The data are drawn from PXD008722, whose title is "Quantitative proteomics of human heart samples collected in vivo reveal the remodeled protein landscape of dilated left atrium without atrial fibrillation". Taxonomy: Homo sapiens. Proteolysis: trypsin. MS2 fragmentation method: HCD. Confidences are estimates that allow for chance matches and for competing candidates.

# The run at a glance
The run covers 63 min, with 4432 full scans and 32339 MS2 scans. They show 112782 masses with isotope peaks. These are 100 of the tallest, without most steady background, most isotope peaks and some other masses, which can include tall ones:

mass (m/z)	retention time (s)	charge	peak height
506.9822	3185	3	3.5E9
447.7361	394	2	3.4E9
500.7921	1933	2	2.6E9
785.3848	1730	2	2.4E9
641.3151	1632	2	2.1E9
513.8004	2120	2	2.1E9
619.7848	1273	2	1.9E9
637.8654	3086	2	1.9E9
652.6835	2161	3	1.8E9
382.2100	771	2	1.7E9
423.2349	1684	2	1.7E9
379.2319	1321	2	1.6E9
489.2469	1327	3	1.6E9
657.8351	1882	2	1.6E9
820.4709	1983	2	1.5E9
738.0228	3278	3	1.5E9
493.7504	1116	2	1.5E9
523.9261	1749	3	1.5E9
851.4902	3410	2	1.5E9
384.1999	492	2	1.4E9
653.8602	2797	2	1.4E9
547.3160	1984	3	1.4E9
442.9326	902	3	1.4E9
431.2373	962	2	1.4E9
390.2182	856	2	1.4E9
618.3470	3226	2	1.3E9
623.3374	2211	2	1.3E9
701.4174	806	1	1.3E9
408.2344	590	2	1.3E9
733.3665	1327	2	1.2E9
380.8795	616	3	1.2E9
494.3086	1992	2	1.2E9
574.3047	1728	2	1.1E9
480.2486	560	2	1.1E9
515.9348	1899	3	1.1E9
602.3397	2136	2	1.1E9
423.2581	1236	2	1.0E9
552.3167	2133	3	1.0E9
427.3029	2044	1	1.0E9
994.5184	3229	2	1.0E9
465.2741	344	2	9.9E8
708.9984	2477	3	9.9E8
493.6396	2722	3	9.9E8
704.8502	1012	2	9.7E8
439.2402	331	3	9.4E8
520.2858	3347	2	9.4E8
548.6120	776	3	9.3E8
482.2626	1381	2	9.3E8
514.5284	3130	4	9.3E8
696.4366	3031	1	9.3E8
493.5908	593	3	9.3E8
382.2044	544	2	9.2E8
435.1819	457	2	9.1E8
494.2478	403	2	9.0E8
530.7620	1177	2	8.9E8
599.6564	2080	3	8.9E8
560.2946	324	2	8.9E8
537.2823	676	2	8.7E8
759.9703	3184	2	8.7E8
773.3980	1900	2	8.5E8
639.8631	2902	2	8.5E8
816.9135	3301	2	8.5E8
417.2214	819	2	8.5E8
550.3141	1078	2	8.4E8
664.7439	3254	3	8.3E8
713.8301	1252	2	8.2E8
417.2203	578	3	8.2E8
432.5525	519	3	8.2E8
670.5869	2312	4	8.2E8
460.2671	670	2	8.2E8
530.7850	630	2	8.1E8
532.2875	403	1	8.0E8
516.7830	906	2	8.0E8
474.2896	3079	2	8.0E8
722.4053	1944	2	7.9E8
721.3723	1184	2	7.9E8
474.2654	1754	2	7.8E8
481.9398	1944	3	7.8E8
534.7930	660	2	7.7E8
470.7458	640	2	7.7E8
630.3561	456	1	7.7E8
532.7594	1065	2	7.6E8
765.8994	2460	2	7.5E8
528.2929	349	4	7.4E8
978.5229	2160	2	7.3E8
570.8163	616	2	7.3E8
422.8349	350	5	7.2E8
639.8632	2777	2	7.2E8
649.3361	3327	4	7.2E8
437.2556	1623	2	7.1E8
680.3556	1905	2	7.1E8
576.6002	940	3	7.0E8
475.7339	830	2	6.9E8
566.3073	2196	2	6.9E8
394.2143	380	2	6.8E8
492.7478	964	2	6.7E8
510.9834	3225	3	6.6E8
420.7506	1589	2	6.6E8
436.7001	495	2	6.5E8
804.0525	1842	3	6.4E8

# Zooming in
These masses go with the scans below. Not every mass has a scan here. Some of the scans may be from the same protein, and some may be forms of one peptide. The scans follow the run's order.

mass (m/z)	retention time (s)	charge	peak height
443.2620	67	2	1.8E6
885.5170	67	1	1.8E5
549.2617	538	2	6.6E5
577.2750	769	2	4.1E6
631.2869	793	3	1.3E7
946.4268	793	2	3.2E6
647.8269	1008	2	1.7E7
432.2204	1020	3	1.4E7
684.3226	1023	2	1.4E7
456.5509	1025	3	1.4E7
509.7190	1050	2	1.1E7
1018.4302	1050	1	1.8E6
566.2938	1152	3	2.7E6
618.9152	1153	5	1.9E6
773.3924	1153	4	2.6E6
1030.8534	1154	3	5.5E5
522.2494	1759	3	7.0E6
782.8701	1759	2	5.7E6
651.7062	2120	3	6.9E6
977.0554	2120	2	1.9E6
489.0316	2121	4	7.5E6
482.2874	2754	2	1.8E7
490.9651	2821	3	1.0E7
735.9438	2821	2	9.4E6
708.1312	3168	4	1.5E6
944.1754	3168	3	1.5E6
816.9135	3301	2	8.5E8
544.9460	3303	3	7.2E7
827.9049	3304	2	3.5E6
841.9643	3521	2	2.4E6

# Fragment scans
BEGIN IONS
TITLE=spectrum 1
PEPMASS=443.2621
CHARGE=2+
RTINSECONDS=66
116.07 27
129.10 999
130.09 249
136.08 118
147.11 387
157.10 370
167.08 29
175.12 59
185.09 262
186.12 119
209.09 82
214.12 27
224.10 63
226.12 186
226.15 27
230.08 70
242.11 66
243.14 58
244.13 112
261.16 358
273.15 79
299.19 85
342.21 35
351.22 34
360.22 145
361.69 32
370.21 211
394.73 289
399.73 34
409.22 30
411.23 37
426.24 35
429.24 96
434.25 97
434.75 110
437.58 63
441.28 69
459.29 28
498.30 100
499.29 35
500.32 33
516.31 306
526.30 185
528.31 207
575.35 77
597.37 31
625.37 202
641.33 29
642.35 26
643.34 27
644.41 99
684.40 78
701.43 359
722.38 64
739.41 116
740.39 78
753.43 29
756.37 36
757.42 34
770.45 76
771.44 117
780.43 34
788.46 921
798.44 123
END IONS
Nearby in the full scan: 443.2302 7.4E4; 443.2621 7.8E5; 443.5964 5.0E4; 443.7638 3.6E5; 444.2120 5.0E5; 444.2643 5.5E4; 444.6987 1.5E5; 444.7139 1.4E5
Peptide call: PSGKGVVNK
How sure: 99%
Peak labels:
- 129.10: y(1)-H2O
- 130.09: y(1)-NH3
- 147.11: y(1)
- 157.10: a(2)
- 167.08: b(2)-H2O
- 185.09: b(2)
- 186.12: GK internal
- 214.12: b(5)^2
- 224.10: b(3)-H2O
- 242.11: b(3)
- 243.14: y(2)-H2O
- 244.13: y(2)-NH3
- 261.16: y(2)
- 273.15: SGK internal
- 342.21: y(3)-H2O
- 351.22: y(7)^2
- 360.22: y(3)
- 361.69: b(8)-NH3^2
- 370.21: b(4)
- 394.73: y(8)^2
- 409.22: b(5)-H2O
- 434.25: parent-H2O^2
- 434.75: parent-NH3^2
- 441.28: y(4)-H2O
- 459.29: y(4)
- 498.30: a(6)
- 499.29: y(5)-NH3
- 516.31: y(5)
- 526.30: b(6)
- 597.37: a(7)
- 625.37: b(7)
- 644.41: y(6)
- 684.40: y(7)-NH3
- 701.43: y(7)
- 722.38: b(8)-NH3
- 739.41: b(8)
- 770.45: y(8)-H2O
- 771.44: y(8)-NH3
- 788.46: y(8)

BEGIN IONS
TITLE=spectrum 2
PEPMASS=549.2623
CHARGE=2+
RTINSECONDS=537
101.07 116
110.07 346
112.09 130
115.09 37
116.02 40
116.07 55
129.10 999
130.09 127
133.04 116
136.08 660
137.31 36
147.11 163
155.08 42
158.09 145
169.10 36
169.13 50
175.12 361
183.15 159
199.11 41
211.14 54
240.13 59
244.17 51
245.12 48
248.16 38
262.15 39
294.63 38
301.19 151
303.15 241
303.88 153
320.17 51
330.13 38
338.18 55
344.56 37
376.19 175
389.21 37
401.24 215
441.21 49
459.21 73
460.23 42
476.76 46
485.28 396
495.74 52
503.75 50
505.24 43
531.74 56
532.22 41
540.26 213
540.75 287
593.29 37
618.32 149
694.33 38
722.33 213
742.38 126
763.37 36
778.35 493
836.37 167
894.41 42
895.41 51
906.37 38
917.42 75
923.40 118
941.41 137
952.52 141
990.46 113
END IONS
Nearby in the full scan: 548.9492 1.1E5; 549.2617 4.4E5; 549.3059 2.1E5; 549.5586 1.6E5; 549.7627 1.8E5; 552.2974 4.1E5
Peptide call: YRC(cam)LENSR
How sure: 99%
Peak labels:
- 112.09: imm R-NH3
- 133.04: imm C(cam)
- 136.08: imm Y
- 158.09: y(1)-NH3
- 175.12: y(1)
- 245.12: y(2)-NH3
- 262.15: y(2)
- 303.15: b(2)-NH3
- 320.17: b(2)
- 376.19: y(3)
- 459.21: y(7)-NH3^2
- 505.24: y(4)
- 540.26: parent-H2O^2
- 540.75: parent-NH3^2
- 593.29: b(4)
- 618.32: y(5)
- 694.33: a(5)
- 722.33: b(5)
- 778.35: y(6)
- 836.37: b(6)
- 895.41: a(7)
- 906.37: b(7)-NH3
- 917.42: y(7)-NH3
- 923.40: b(7)

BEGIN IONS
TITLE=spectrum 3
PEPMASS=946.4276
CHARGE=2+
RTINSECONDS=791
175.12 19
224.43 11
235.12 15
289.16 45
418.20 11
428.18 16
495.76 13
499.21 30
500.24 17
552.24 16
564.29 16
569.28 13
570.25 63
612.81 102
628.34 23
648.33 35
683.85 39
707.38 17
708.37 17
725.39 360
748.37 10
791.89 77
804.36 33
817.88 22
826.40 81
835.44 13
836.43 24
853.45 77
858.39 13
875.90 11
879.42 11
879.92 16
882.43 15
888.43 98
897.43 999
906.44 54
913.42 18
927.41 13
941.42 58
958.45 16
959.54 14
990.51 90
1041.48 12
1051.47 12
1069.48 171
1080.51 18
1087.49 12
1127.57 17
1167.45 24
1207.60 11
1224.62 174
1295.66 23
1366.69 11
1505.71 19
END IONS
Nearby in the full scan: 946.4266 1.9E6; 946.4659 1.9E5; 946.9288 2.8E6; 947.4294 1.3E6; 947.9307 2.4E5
Peptide call: AAS(ph)SEAAPHHQPPLENR
How sure: 95%
Peak labels:
- 175.12: y(1)
- 235.12: PH internal
- 289.16: y(2)
- 418.20: y(3)
- 428.18: b(5)-H3PO4
- 495.76: y(8)^2
- 499.21: b(6)-H3PO4
- 500.24: PHHQ internal
- 564.29: y(9)^2
- 570.25: b(7)-H3PO4
- 612.81: y(10)^2
- 628.34: y(5)
- 648.33: y(11)^2
- 683.85: y(12)^2
- 707.38: y(6)-H2O
- 708.37: y(6)-NH3
- 725.39: y(6)
- 748.37: y(13)^2
- 791.89: y(14)^2
- 804.36: b(9)-H3PO4
- 826.40: y(15)-H3PO4^2
- 835.44: y(7)-H2O
- 836.43: y(7)-NH3
- 853.45: y(7)
- 897.43: parent-H3PO4^2
- 941.42: b(10)-H3PO4
- 990.51: y(8)
- 1069.48: b(11)-H3PO4
- 1127.57: y(9)
- 1167.45: b(11)
- 1207.60: y(10)-NH3
- 1224.62: y(10)
- 1295.66: y(11)
- 1366.69: y(12)
- 1505.71: b(15)-H3PO4

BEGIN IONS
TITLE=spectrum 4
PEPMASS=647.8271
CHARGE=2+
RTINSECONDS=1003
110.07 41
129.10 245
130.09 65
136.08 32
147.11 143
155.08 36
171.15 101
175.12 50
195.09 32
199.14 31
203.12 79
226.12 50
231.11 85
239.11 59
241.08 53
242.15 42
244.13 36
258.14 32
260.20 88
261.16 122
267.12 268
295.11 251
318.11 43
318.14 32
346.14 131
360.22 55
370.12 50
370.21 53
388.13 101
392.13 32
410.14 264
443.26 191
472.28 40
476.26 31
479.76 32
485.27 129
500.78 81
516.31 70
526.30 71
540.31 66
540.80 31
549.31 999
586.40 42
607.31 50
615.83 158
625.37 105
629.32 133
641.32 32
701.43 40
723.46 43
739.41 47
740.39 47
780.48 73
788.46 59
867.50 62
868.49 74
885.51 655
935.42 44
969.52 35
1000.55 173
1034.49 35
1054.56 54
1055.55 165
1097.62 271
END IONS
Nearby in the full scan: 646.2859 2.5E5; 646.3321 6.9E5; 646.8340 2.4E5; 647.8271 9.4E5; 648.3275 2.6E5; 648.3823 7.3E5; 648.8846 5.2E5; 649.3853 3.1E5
Against scan 1, the neutral mass is about 409.13 Da heavier. Shared peaks include scan 1's y(1), y(2), y(3), y(5), y(7) and y(8). Moved by the same mass: scan 1's b(6) to 935.42 (b(9) here), b(7) to 1034.49 (b(10) here).
Peptide call: M(ox)FDPSGKGVVNK
How sure: 99%
Peak labels:
- 129.10: y(1)-H2O
- 130.09: y(1)-NH3
- 147.11: y(1)
- 231.11: b(2)-CH4SO
- 244.13: y(2)-NH3
- 261.16: y(2)
- 267.12: a(2)
- 295.11: b(2)
- 346.14: b(3)-CH4SO
- 360.22: y(3)
- 370.21: PSGK internal
- 392.13: b(3)-H2O
- 410.14: b(3)
- 443.26: y(9)^2
- 516.31: y(5)
- 526.30: PSGKGV internal
- 615.83: parent-CH4SO^2
- 701.43: y(7)
- 788.46: y(8)
- 867.50: y(9)-H2O
- 868.49: y(9)-NH3
- 885.51: y(9)
- 935.42: b(9)
- 1000.55: y(10)
- 1034.49: b(10)

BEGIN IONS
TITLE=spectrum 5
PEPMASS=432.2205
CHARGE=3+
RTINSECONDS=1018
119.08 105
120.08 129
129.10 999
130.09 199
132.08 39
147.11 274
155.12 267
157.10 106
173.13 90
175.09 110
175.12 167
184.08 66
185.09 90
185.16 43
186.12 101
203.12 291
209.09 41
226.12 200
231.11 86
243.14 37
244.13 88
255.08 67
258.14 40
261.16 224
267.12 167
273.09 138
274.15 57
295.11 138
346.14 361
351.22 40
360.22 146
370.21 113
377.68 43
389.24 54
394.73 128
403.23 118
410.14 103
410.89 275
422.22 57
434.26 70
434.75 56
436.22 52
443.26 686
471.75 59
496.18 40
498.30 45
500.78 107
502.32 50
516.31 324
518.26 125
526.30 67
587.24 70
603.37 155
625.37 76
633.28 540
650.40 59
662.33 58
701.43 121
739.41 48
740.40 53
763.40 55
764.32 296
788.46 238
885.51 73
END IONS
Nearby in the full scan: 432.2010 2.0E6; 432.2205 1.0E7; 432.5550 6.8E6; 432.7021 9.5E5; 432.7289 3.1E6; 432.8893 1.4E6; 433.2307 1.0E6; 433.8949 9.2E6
The same neutral mass as scan 4, in a different charge state and at about the same time. The peaks in common include scan 4's y(1), y(2), y(3), y(5), y(7), y(8), y(9) and y(9)^2.
Peptide call: M(ox)FDPSGKGVVNK
How sure: 99%
Peak labels:
- 120.08: imm F
- 129.10: y(1)-H2O
- 130.09: y(1)-NH3
- 147.11: y(1)
- 231.11: b(2)-CH4SO
- 243.14: y(2)-H2O
- 244.13: y(2)-NH3
- 261.16: y(2)
- 267.12: a(2)
- 295.11: b(2)
- 346.14: b(3)-CH4SO
- 351.22: y(7)^2
- 360.22: y(3)
- 370.21: PSGK internal
- 394.73: y(8)^2
- 410.14: b(3)
- 410.89: parent-CH4SO^3
- 434.26: y(9)-H2O^2
- 434.75: y(9)-NH3^2
- 443.26: y(9)^2
- 500.78: y(10)^2
- 516.31: y(5)
- 526.30: PSGKGV internal
- 587.24: b(6)-CH4SO
- 701.43: y(7)
- 788.46: y(8)
- 885.51: y(9)

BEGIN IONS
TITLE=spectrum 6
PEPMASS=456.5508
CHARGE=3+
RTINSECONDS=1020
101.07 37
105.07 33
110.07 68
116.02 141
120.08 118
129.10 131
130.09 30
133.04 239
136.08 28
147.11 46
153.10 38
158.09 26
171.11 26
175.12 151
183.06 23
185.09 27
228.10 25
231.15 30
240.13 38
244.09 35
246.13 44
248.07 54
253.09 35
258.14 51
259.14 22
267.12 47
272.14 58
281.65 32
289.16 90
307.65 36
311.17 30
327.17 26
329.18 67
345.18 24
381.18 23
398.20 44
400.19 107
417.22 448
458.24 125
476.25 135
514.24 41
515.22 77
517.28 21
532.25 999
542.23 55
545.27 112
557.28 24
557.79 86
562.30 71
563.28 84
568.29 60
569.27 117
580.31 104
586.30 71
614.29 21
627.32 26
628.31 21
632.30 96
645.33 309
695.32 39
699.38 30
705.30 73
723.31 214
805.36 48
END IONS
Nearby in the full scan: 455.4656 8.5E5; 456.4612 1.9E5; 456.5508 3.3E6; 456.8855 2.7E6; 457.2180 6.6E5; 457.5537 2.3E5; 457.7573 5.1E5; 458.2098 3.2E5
Peptide call: KEAFSC(cam)IDQNR
How sure: 99%
Peak labels:
- 101.07: imm Q
- 120.08: imm F
- 133.04: imm C(cam)
- 158.09: y(1)-NH3
- 175.12: y(1)
- 240.13: b(2)-H2O
- 244.09: DQ internal
- 248.07: SC(cam) internal
- 258.14: b(2)
- 272.14: y(2)-NH3
- 289.16: y(2)
- 311.17: b(3)-H2O
- 329.18: b(3)
- 400.19: y(3)-NH3
- 417.22: y(3)
- 458.24: b(4)-H2O
- 476.25: b(4)
- 514.24: y(4)-H2O
- 515.22: y(4)-NH3
- 532.25: y(4)
- 545.27: b(5)-H2O
- 563.28: b(5)
- 627.32: y(5)-H2O
- 628.31: y(5)-NH3
- 645.33: y(5)
- 695.32: a(6)
- 705.30: b(6)-H2O
- 723.31: b(6)
- 805.36: y(6)

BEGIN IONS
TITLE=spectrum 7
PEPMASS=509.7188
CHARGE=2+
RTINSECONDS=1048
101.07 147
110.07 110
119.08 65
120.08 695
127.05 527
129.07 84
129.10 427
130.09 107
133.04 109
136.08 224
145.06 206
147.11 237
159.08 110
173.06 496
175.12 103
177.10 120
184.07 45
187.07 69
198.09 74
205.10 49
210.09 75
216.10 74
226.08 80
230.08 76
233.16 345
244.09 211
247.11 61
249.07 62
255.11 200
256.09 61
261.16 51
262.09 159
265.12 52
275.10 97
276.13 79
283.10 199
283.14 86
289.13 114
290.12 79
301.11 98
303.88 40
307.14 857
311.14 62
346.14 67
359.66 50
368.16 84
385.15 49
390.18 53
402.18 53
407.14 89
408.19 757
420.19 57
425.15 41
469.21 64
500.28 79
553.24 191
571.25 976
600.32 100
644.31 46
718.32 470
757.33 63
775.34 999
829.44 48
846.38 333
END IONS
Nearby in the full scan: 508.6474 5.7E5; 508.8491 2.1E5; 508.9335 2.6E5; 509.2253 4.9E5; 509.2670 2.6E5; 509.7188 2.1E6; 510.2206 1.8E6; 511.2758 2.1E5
Peptide call: GDAGFYTC(cam)K
How sure: 99%
Peak labels:
- 101.07: AG-CO internal
- 120.08: imm F
- 129.07: AG internal
- 129.10: y(1)-H2O
- 130.09: y(1)-NH3
- 133.04: imm C(cam)
- 136.08: imm Y
- 145.06: a(2)
- 147.11: y(1)
- 159.08: DA-CO internal
- 173.06: b(2)
- 177.10: GF-CO internal
- 187.07: DA internal
- 205.10: GF internal
- 216.10: a(3)
- 226.08: b(3)-H2O
- 244.09: b(3)
- 247.11: YT-H2O internal
- 262.09: TC(cam) internal
- 265.12: YT internal
- 276.13: AGF internal
- 283.10: b(4)-H2O
- 283.14: FY-CO internal
- 289.13: y(2)-H2O
- 290.12: y(2)-NH3
- 301.11: b(4)
- 307.14: y(2)
- 311.14: FY internal
- 359.66: y(5)^2
- 368.16: GFY internal
- 390.18: y(3)-H2O
- 407.14: YTC(cam)-H2O internal
- 408.19: y(3)
- 425.15: YTC(cam) internal
- 469.21: GFYT internal
- 553.24: y(4)-H2O
- 571.25: y(4)
- 718.32: y(5)
- 757.33: y(6)-H2O
- 775.34: y(6)
- 846.38: y(7)

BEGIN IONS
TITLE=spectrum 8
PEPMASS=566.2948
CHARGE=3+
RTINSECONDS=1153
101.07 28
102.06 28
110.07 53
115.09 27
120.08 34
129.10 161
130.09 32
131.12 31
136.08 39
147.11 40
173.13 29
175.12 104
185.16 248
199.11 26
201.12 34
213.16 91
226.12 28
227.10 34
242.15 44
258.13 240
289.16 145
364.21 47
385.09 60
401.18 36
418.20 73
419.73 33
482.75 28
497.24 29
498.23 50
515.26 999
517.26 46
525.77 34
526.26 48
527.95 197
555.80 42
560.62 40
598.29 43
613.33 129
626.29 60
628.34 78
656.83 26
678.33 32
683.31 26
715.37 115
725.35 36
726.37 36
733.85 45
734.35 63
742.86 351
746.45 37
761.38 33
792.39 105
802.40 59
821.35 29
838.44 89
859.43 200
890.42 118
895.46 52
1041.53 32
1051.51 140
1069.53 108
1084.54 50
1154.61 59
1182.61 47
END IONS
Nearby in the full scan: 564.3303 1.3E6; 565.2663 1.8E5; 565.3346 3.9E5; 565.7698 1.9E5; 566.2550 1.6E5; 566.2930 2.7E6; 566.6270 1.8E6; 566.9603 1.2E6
Peptide call: LVERDPQGSSLPEGGR
How sure: 99%
Peak labels:
- 101.07: imm Q
- 102.06: imm E
- 173.13: SL-CO internal
- 175.12: y(1)
- 185.16: a(2)
- 199.11: PE-CO internal
- 201.12: SL internal
- 213.16: b(2)
- 226.12: PQ internal
- 227.10: PE internal
- 258.13: y(5)^2
- 289.16: y(3)
- 401.18: y(4)-NH3
- 418.20: y(4)
- 419.73: b(7)^2
- 482.75: b(9)-H2O^2
- 497.24: y(5)-H2O
- 498.23: y(5)-NH3
- 515.26: y(5)
- 526.26: b(10)-H2O^2
- 560.62: parent-NH3^3
- 613.33: b(5)
- 628.34: y(6)
- 678.33: y(13)^2
- 715.37: y(7)
- 733.85: y(14)-H2O^2
- 734.35: y(14)-NH3^2
- 742.86: y(14)^2
- 792.39: y(15)^2
- 802.40: y(8)
- 838.44: b(7)
- 859.43: y(9)
- 895.46: b(8)
- 1041.53: a(10)
- 1051.51: b(10)-H2O
- 1069.53: b(10)
- 1084.54: y(11)
- 1154.61: a(11)
- 1182.61: b(11)

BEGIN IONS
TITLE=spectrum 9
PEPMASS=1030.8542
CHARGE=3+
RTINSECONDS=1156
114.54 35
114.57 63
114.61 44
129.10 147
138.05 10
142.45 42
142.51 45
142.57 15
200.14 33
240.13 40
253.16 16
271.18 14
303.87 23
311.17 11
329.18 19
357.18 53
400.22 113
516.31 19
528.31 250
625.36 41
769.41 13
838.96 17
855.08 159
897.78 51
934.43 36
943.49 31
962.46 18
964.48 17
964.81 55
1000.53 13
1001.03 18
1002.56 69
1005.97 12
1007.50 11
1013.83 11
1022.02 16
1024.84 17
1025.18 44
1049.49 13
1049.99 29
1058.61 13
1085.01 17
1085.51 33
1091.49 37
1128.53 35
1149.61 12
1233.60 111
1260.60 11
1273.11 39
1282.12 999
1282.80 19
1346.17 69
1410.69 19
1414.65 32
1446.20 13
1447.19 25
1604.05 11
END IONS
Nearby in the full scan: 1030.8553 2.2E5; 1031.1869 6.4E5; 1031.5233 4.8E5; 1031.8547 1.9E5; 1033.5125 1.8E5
Peptide call: AKAEKPPLSASSPQQRPPEPETGESAGTSR
How sure: 90%
Peak labels:
- 200.14: b(2)
- 253.16: b(3)-H2O
- 271.18: b(3)
- 311.17: KAE-H2O internal
- 329.18: KAE internal
- 400.22: b(4)
- 528.31: b(5)
- 625.36: b(6)
- 838.96: b(16)^2
- 962.46: y(18)^2
- 964.48: y(28)^3
- 964.81: y(28)^3+i
- 1000.53: b(19)^2
- 1001.03: b(19)^2+i
- 1005.97: y(19)^2
- 1024.84: parent-H2O^3
- 1025.18: parent-NH3^3
- 1049.49: y(20)^2
- 1049.99: y(20)^2+i
- 1085.01: y(21)^2
- 1085.51: y(21)^2+i
- 1091.49: y(11)
- 1128.53: y(22)^2
- 1233.60: y(24)^2
- 1273.11: y(25)-H2O^2
- 1282.12: y(25)^2
- 1346.17: y(26)^2
- 1410.69: y(27)^2
- 1414.65: y(14)
- 1446.20: y(28)^2

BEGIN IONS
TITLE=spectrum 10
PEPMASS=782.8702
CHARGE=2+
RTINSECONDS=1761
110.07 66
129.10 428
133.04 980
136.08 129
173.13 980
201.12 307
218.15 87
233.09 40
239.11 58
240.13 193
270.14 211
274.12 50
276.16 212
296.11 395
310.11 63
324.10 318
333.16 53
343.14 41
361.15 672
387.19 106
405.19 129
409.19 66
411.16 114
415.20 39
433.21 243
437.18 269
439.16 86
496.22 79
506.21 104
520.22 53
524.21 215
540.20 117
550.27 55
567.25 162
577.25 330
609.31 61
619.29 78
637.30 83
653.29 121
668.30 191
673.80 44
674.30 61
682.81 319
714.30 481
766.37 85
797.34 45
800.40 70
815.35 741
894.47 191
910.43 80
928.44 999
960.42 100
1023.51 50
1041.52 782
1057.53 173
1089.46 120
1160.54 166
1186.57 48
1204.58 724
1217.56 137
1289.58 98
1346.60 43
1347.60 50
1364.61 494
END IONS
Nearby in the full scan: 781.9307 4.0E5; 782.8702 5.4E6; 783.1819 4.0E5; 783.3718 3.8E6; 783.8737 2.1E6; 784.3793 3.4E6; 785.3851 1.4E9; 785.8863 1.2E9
Peptide call: SLC(cam)YIITHGDEKE
How sure: 99%
Peak labels:
- 110.07: imm H
- 133.04: imm C(cam)
- 136.08: imm Y
- 173.13: a(2)
- 201.12: b(2)
- 239.11: TH internal
- 274.12: LC(cam) internal
- 276.16: y(2)
- 296.11: C(cam)Y-CO internal
- 310.11: HGD internal
- 324.10: C(cam)Y internal
- 333.16: a(3)
- 343.14: b(3)-H2O
- 361.15: b(3)
- 387.19: y(3)-H2O
- 405.19: y(3)
- 411.16: THGD internal
- 437.18: LC(cam)Y internal
- 439.16: HGDE internal
- 496.22: a(4)
- 506.21: b(4)-H2O
- 520.22: y(4)
- 524.21: b(4)
- 550.27: LC(cam)YI internal
- 577.25: y(5)
- 609.31: a(5)
- 619.29: b(5)-H2O
- 637.30: b(5)
- 673.80: y(11)-H2O^2
- 674.30: y(11)-NH3^2
- 682.81: y(11)^2
- 714.30: y(6)
- 797.34: y(7)-H2O
- 815.35: y(7)
- 910.43: y(8)-H2O
- 928.44: y(8)
- 1023.51: y(9)-H2O
- 1041.52: y(9)
- 1160.54: b(10)
- 1186.57: y(10)-H2O
- 1204.58: y(10)
- 1289.58: b(11)
- 1346.60: y(11)-H2O
- 1347.60: y(11)-NH3
- 1364.61: y(11)

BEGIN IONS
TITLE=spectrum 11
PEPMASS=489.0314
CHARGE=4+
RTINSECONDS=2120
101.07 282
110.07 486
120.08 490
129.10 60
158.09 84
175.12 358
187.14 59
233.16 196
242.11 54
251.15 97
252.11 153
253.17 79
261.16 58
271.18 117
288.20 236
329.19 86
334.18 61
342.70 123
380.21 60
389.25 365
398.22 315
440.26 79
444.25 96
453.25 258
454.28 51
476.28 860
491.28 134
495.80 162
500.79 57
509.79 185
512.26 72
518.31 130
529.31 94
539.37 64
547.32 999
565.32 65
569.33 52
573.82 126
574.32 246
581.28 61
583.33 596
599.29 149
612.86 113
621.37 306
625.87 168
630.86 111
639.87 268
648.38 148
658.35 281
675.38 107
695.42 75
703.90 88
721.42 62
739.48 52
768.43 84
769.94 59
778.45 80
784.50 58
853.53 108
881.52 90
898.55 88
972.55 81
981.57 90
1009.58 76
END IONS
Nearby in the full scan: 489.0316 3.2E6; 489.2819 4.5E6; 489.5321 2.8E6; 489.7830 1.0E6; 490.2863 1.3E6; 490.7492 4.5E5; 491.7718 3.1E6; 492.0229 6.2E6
Peptide call: FLHNSILRPSLQASTLR
How sure: 99%
Peak labels:
- 101.07: imm Q
- 110.07: imm H
- 120.08: imm F
- 158.09: y(1)-NH3
- 175.12: y(1)
- 233.16: a(2)
- 251.15: LH internal
- 252.11: HN internal
- 261.16: b(2)
- 271.18: y(2)-NH3
- 288.20: y(2)
- 329.19: y(6)-H2O^2
- 380.21: b(3)-H2O
- 389.25: y(3)
- 398.22: b(3)
- 454.28: LRPS internal
- 476.28: y(4)
- 491.28: b(8)^2
- 512.26: b(4)
- 529.31: y(5)-H2O
- 547.32: y(5)
- 574.32: b(10)-H2O^2
- 581.28: b(5)-H2O
- 583.33: b(10)^2
- 599.29: b(5)
- 612.86: y(11)-NH3^2
- 621.37: y(11)^2
- 630.86: b(11)-H2O^2
- 639.87: b(11)^2
- 658.35: y(6)-NH3
- 675.38: y(6)
- 703.90: b(12)^2
- 769.94: y(14)-NH3^2
- 778.45: y(14)^2
- 972.55: y(9)
- 981.57: b(8)

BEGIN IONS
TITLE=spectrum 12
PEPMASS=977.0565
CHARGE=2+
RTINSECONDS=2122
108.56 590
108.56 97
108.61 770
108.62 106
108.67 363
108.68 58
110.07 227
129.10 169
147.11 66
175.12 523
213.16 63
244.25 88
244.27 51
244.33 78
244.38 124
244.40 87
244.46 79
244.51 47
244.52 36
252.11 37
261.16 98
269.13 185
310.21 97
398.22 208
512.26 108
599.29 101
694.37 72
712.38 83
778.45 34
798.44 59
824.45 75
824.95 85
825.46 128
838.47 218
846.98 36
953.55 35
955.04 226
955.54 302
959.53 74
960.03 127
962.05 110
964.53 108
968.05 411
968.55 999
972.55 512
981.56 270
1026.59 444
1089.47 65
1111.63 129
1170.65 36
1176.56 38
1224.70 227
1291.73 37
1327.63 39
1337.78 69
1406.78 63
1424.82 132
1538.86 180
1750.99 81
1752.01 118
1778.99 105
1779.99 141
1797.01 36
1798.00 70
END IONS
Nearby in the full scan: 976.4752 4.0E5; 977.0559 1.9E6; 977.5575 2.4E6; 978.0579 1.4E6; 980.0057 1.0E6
The same neutral mass as scan 11, at another charge and at about the same time. Recurring here: scan 11's b(2), b(3), b(4), b(5), b(8), y(1), y(9) and y(14)^2.
Peptide call: FLHNSILRPSLQASTLR
How sure: 99%
Peak labels:
- 110.07: imm H
- 175.12: y(1)
- 252.11: HN internal
- 261.16: b(2)
- 398.22: b(3)
- 512.26: b(4)
- 599.29: b(5)
- 694.37: b(6)-H2O
- 712.38: b(6)
- 778.45: y(14)^2
- 824.45: b(15)-H2O^2
- 824.95: b(15)-H2O^2+i
- 825.46: b(7)
- 838.47: y(15)-NH3^2
- 846.98: y(15)^2
- 964.53: b(8)-NH3
- 968.05: parent-H2O^2
- 968.55: parent-NH3^2
- 972.55: y(9)
- 981.56: b(8)
- 1111.63: y(10)-NH3
- 1224.70: y(11)-NH3
- 1337.78: y(12)-NH3
- 1406.78: b(12)
- 1424.82: y(13)-NH3
- 1538.86: y(14)-NH3
- 1750.99: a(16)
- 1778.99: b(16)
- 1779.99: b(16)+i

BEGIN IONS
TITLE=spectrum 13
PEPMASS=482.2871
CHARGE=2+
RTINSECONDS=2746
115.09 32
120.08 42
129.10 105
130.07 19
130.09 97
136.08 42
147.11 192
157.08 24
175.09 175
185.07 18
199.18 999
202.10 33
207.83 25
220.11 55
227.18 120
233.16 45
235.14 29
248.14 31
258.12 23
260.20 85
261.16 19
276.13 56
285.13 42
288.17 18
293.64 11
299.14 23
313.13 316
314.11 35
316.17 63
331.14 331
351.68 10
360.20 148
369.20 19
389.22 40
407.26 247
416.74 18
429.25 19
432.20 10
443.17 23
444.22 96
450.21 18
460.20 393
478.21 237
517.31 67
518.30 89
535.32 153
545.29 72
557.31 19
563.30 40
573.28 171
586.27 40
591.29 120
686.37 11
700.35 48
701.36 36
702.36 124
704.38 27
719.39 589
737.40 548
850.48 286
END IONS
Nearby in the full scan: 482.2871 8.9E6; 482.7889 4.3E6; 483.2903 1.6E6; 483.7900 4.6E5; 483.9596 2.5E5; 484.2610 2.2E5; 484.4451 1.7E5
Peptide call: unassigned

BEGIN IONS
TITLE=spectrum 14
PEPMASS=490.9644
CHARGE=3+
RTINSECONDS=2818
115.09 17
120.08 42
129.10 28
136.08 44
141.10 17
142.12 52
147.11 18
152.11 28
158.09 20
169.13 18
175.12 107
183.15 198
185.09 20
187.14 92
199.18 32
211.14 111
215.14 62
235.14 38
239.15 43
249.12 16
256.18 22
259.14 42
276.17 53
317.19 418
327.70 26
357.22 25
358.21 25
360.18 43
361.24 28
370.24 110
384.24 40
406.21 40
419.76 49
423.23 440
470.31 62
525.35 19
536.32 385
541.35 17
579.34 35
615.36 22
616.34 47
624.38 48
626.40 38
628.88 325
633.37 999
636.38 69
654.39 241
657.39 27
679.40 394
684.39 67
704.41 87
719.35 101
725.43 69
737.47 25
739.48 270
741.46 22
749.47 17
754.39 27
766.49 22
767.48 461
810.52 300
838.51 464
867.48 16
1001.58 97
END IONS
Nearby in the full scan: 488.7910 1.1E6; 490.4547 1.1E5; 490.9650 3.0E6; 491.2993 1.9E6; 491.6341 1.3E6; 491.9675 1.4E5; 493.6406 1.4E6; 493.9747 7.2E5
Peptide call: LTVRPSLAPLFTR
How sure: 99%
Peak labels:
- 120.08: imm F
- 158.09: y(1)-NH3
- 175.12: y(1)
- 183.15: PL-CO internal
- 185.09: PS internal
- 187.14: a(2)
- 211.14: PL internal
- 215.14: b(2)
- 249.12: FT internal
- 256.18: VR internal
- 259.14: y(2)-NH3
- 276.17: y(2)
- 317.19: y(5)^2
- 327.70: b(6)^2
- 357.22: TVR internal
- 358.21: PLF internal
- 384.24: b(7)^2
- 406.21: y(3)-NH3
- 419.76: b(8)^2
- 423.23: y(3)
- 470.31: b(4)
- 536.32: y(4)
- 579.34: y(10)^2
- 615.36: y(5)-H2O
- 616.34: y(5)-NH3
- 626.40: a(6)
- 628.88: y(11)^2
- 633.37: y(5)
- 636.38: b(6)-H2O
- 654.39: b(6)
- 679.40: y(12)^2
- 704.41: y(6)
- 739.48: a(7)
- 749.47: b(7)-H2O
- 767.48: b(7)
- 810.52: a(8)
- 838.51: b(8)
- 1001.58: y(9)

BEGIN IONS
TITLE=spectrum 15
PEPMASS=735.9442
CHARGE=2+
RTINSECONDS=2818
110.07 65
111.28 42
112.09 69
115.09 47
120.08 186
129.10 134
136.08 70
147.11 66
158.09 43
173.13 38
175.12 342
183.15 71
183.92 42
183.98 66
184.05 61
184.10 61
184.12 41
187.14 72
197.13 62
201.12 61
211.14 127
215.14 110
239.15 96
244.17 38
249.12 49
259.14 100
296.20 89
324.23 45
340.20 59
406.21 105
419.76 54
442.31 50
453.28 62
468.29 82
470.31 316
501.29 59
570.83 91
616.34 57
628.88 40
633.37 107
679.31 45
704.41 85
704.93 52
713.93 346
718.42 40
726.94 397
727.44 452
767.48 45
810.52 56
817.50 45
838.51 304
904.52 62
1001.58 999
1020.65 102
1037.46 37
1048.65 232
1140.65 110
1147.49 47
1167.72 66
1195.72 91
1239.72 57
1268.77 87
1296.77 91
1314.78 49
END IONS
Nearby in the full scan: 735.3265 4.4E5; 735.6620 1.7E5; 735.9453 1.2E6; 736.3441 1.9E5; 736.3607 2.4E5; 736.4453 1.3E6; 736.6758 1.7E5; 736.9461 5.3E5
Same neutral mass as scan 14, at another charge and at about the same time. Shared peaks include that scan's b(7), b(8), b(8)^2, y(1), y(5), y(6), y(9) and y(11)^2.
Peptide call: LTVRPSLAPLFTR
How sure: 99%
Peak labels:
- 112.09: imm R-NH3
- 120.08: imm F
- 158.09: y(1)-NH3
- 173.13: TV-CO internal
- 175.12: y(1)
- 183.15: PL-CO internal
- 187.14: a(2)
- 197.13: b(2)-H2O
- 201.12: TV internal
- 211.14: PL internal
- 215.14: b(2)
- 249.12: FT internal
- 259.14: y(2)-NH3
- 296.20: b(3)-H2O
- 406.21: y(3)-NH3
- 419.76: b(8)^2
- 442.31: a(4)
- 453.28: b(4)-NH3
- 468.29: b(9)^2
- 470.31: b(4)
- 501.29: y(9)^2
- 570.83: y(10)-NH3^2
- 616.34: y(5)-NH3
- 628.88: y(11)^2
- 633.37: y(5)
- 704.41: y(6)
- 726.94: parent-H2O^2
- 727.44: parent-H2O^2+i
- 767.48: b(7)
- 810.52: a(8)
- 817.50: y(7)
- 838.51: b(8)
- 904.52: y(8)
- 1001.58: y(9)
- 1020.65: a(10)
- 1048.65: b(10)
- 1140.65: y(10)-NH3
- 1167.72: a(11)
- 1195.72: b(11)
- 1239.72: y(11)-NH3
- 1268.77: a(12)
- 1296.77: b(12)

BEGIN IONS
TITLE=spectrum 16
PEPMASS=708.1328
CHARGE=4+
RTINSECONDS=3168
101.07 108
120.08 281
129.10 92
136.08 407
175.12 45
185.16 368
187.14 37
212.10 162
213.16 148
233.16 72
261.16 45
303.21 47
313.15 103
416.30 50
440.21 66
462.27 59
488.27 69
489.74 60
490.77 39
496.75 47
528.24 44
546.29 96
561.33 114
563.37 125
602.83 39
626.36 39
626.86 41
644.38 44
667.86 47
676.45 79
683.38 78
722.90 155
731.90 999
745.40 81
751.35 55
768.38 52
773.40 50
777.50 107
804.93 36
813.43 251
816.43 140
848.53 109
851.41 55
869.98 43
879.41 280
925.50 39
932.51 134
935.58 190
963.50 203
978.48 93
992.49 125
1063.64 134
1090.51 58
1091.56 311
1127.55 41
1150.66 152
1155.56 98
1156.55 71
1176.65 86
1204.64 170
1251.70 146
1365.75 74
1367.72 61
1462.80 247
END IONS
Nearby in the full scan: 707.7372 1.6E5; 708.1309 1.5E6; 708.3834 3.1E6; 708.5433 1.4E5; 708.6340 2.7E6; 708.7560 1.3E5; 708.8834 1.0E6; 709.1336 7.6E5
Peptide call: IVGGRFDAFQLYPNTSQSATLFLRK
How sure: 99%
Peak labels:
- 101.07: imm Q
- 120.08: imm F
- 129.10: y(1)-H2O
- 136.08: imm Y
- 185.16: a(2)
- 212.10: PN internal
- 213.16: b(2)
- 233.16: LF-CO internal
- 261.16: LF internal
- 303.21: y(2)
- 313.15: PNT internal
- 416.30: y(3)
- 488.27: y(13)^3
- 528.24: PNTSQ internal
- 546.29: b(10)^2
- 563.37: y(4)
- 602.83: b(11)^2
- 626.36: y(11)^2
- 626.86: y(11)^2+i
- 676.45: y(5)
- 683.38: y(12)^2
- 722.90: y(13)-H2O^2
- 731.90: y(13)^2
- 745.40: b(7)
- 777.50: y(6)
- 804.93: y(14)-NH3^2
- 813.43: y(14)^2
- 816.43: b(8)
- 848.53: y(7)
- 869.98: y(15)^2
- 925.50: y(16)-NH3^2
- 963.50: b(9)
- 1091.56: b(10)
- 1150.66: y(10)
- 1176.65: a(11)
- 1204.64: b(11)
- 1251.70: y(11)
- 1365.75: y(12)
- 1462.80: y(13)

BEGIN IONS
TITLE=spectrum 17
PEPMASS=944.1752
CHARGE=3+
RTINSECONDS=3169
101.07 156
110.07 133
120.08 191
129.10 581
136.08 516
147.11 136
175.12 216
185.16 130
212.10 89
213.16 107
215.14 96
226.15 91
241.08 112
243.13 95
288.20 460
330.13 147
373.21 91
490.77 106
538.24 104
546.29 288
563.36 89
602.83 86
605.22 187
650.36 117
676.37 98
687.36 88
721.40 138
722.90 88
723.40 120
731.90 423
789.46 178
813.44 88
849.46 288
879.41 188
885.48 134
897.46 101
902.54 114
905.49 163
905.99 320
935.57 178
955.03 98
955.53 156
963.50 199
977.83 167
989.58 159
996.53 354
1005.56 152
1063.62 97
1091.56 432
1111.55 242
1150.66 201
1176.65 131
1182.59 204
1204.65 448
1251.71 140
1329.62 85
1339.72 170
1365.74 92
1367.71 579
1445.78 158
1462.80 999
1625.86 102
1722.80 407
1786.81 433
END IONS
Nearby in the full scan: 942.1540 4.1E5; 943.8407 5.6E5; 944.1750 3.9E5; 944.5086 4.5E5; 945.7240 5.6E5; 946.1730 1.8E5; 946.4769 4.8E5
Peptide call: IVGGRFDAFQLYPNTSQSATLFLRK with an M+1 precursor
How sure: 99%
Peak labels:
- 101.07: imm Q
- 120.08: imm F
- 129.10: y(1)-H2O
- 136.08: imm Y
- 147.11: y(1)
- 185.16: a(2)
- 212.10: PN internal
- 213.16: b(2)
- 215.14: TL internal
- 373.21: SATL internal
- 546.29: b(10)^2
- 563.36: y(4)
- 602.83: b(11)^2
- 722.90: y(13)-H2O^2
- 723.40: y(13)-NH3^2
- 731.90: y(13)^2
- 813.44: y(14)^2
- 935.57: y(8)
- 963.50: b(9)
- 1063.62: y(9)
- 1091.56: b(10)
- 1150.66: y(10)
- 1176.65: a(11)
- 1204.65: b(11)
- 1251.71: y(11)
- 1339.72: a(12)
- 1365.74: y(12)
- 1367.71: b(12)
- 1445.78: y(13)-NH3
- 1462.80: y(13)
- 1625.86: y(14)

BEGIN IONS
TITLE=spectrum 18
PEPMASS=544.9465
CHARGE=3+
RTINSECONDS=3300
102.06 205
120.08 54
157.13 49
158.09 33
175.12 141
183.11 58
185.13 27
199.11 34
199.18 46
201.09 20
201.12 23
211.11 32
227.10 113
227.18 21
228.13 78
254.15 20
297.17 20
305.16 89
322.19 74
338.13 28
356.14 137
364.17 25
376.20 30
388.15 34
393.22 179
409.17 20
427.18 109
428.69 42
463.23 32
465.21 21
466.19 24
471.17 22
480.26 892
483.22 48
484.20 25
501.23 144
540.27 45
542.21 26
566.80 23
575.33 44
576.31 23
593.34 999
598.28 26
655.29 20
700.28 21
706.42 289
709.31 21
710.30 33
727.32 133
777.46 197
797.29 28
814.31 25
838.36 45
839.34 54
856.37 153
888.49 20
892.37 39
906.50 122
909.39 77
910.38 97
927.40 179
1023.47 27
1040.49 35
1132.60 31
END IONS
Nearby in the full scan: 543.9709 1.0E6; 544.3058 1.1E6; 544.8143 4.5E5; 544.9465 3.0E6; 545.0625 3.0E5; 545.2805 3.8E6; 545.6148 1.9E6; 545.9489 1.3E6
Peptide call: LNGTDPEEAILSAFR
How sure: 99%
Peak labels:
- 102.06: imm E
- 120.08: imm F
- 157.13: AI-CO internal
- 158.09: y(1)-NH3
- 175.12: y(1)
- 183.11: LS-H2O internal
- 185.13: AI internal
- 199.11: PE-CO internal
- 199.18: IL-CO internal
- 201.09: EA internal
- 201.12: LS internal
- 211.11: b(2)-NH3
- 227.10: PE internal
- 227.18: IL internal
- 228.13: b(2)
- 297.17: y(5)^2
- 305.16: y(2)-NH3
- 322.19: y(2)
- 338.13: PEE-H2O internal
- 356.14: PEE internal
- 376.20: y(3)-NH3
- 388.15: NGTD internal
- 393.22: y(3)
- 427.18: PEEA internal
- 463.23: y(4)-NH3
- 471.17: DPEE internal
- 480.26: y(4)
- 483.22: b(5)-H2O
- 484.20: b(5)-NH3
- 501.23: b(5)
- 540.27: PEEAI internal
- 566.80: y(10)^2
- 575.33: y(5)-H2O
- 576.31: y(5)-NH3
- 593.34: y(5)
- 598.28: b(6)
- 706.42: y(6)
- 709.31: b(7)-H2O
- 710.30: b(7)-NH3
- 727.32: b(7)
- 777.46: y(7)
- 838.36: b(8)-H2O
- 839.34: b(8)-NH3
- 856.37: b(8)
- 888.49: y(8)-H2O
- 906.50: y(8)
- 909.39: b(9)-H2O
- 910.38: b(9)-NH3
- 927.40: b(9)
- 1023.47: b(10)-NH3
- 1040.49: b(10)
- 1132.60: y(10)

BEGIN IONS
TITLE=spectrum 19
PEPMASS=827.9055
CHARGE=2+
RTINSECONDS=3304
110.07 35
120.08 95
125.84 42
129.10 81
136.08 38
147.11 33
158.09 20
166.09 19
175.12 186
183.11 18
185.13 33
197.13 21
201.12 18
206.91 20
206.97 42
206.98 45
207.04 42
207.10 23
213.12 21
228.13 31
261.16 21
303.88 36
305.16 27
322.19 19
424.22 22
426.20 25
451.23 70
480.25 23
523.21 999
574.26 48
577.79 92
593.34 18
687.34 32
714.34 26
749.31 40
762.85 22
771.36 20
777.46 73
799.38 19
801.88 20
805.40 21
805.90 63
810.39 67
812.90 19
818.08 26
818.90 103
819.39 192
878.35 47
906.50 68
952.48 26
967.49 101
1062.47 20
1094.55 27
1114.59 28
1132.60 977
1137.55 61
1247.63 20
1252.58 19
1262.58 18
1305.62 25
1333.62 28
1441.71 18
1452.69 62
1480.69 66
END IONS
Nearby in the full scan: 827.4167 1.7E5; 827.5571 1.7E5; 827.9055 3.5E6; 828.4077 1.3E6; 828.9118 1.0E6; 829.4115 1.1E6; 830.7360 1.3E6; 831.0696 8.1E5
Against scan 18, this peptide measures about 21.98 Da heavier. The peaks in common include that scan's b(2), y(1), y(2), y(4), y(5), y(7), y(8) and y(10). Moved by the same mass: scan 18's b(5) to 523.21, b(7) to 749.31, b(8) to 878.35, b(10) to 1062.47.
Peptide call: LNGTDPEEAILSAFR with a sodium ion in place of a proton (+21.982 Da); the site is not settled
How sure: 90%
Peak labels:
- 120.08: imm F
- 158.09: y(1)-NH3
- 175.12: y(1)
- 183.11: LS-H2O internal
- 185.13: AI internal
- 201.12: LS internal
- 228.13: b(2)
- 305.16: y(2)-NH3
- 322.19: y(2)
- 480.25: y(4)
- 523.21: b(5)
- 593.34: y(5)
- 714.34: y(13)^2
- 749.31: b(7)
- 762.85: y(14)-NH3^2
- 771.36: y(14)^2
- 777.46: y(7)
- 818.90: parent-H2O^2
- 819.39: parent-NH3^2
- 878.35: b(8)
- 906.50: y(8)
- 1062.47: b(10)
- 1114.59: y(10)-H2O
- 1132.60: y(10)
- 1252.58: y(11)-NH3
- 1262.58: b(12)
- 1305.62: a(13)
- 1333.62: b(13)
- 1452.69: a(14)
- 1480.69: b(14)

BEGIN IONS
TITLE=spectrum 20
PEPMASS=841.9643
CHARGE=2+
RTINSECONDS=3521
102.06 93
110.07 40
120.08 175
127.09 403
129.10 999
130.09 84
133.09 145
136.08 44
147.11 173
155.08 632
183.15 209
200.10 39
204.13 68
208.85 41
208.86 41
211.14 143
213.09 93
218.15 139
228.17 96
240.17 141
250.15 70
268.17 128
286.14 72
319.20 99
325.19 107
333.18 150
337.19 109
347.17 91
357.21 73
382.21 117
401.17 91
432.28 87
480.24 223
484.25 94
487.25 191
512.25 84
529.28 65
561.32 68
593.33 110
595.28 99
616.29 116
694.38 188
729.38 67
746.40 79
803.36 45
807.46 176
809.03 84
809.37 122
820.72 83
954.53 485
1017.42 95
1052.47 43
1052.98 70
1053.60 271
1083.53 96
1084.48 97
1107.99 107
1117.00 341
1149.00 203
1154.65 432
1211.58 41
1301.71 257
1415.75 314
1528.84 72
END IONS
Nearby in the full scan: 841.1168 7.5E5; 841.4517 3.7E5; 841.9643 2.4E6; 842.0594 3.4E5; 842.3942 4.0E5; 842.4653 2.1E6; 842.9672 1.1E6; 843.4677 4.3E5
Peptide call: GPINFTVFLTLFGEK
How sure: 99%
Peak labels:
- 102.06: imm E
- 120.08: imm F
- 127.09: a(2)
- 129.10: y(1)-H2O
- 130.09: y(1)-NH3
- 147.11: y(1)
- 155.08: b(2)
- 183.15: PI-CO internal
- 211.14: PI internal
- 240.17: a(3)
- 250.15: b(3)-H2O
- 268.17: b(3)
- 325.19: PIN internal
- 333.18: y(3)
- 382.21: b(4)
- 480.24: y(4)
- 512.25: b(5)-NH3
- 529.28: b(5)
- 593.33: y(5)
- 694.38: y(6)
- 807.46: y(7)
- 954.53: y(8)
- 1053.60: y(9)
- 1154.65: y(10)
- 1301.71: y(11)
- 1415.75: y(12)
- 1528.84: y(13)

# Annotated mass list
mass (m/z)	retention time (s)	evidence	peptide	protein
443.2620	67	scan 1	PSGKGVVNK	MYL7
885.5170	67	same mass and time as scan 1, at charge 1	PSGKGVVNK	MYL7
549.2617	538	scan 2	YRC(cam)LENSR	LAMB1
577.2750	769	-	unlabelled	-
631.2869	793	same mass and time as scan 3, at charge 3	AAS(ph)SEAAPHHQPPLENR	SPEG
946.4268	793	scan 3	AAS(ph)SEAAPHHQPPLENR	SPEG
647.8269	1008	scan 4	M(ox)FDPSGKGVVNK	MYL7
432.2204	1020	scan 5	M(ox)FDPSGKGVVNK	MYL7
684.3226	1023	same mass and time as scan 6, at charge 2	KEAFSC(cam)IDQNR	MYL7
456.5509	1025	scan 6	KEAFSC(cam)IDQNR	MYL7
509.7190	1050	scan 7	GDAGFYTC(cam)K	SPEG
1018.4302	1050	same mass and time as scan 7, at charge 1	GDAGFYTC(cam)K	SPEG
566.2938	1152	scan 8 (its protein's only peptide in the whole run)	LVERDPQGSSLPEGGR	ZSCAN18 (rests on one peptide)
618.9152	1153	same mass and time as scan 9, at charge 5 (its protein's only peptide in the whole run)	AKAEKPPLSASSPQQRPPEPETGESAGTSR	TSC22D4 (rests on one peptide)
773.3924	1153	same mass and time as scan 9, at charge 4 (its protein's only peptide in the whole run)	AKAEKPPLSASSPQQRPPEPETGESAGTSR	TSC22D4 (rests on one peptide)
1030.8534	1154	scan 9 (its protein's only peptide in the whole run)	AKAEKPPLSASSPQQRPPEPETGESAGTSR	TSC22D4 (rests on one peptide)
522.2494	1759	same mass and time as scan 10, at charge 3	SLC(cam)YIITHGDEKE	MYL7
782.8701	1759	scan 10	SLC(cam)YIITHGDEKE	MYL7
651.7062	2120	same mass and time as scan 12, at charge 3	FLHNSILRPSLQASTLR	GGT5
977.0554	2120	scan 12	FLHNSILRPSLQASTLR	GGT5
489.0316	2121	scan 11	FLHNSILRPSLQASTLR	GGT5
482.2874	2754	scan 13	unlabelled	-
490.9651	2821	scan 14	LTVRPSLAPLFTR	SPEG
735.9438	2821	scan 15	LTVRPSLAPLFTR	SPEG
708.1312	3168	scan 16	IVGGRFDAFQLYPNTSQSATLFLRK	SPEG
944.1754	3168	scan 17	IVGGRFDAFQLYPNTSQSATLFLRK with an M+1 precursor	SPEG
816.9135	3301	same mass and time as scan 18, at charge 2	LNGTDPEEAILSAFR	MYL7
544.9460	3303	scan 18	LNGTDPEEAILSAFR	MYL7
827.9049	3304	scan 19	LNGTDPEEAILSAFR and a sodium ion in place of a proton (+21.982 Da), position not fixed by the fragments	MYL7
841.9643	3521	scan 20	GPINFTVFLTLFGEK	MYL7

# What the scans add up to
- Scans 1, 4, 5, 6, 10, 18, 19 and 20: 6 peptides of Myosin regulatory light chain 2, atrial isoform (MYL7, Q01449). These scans cover residues 38-48, 83-124 and 162-174 of its 175 residues.
- Scans 3, 7, 14, 15, 16 and 17: 4 peptides of Striated muscle preferentially expressed protein kinase (SPEG, Q15772). These scans cover residues 935-943, 1056-1068, 2107-2123 and 3173-3197 of its 3267 residues.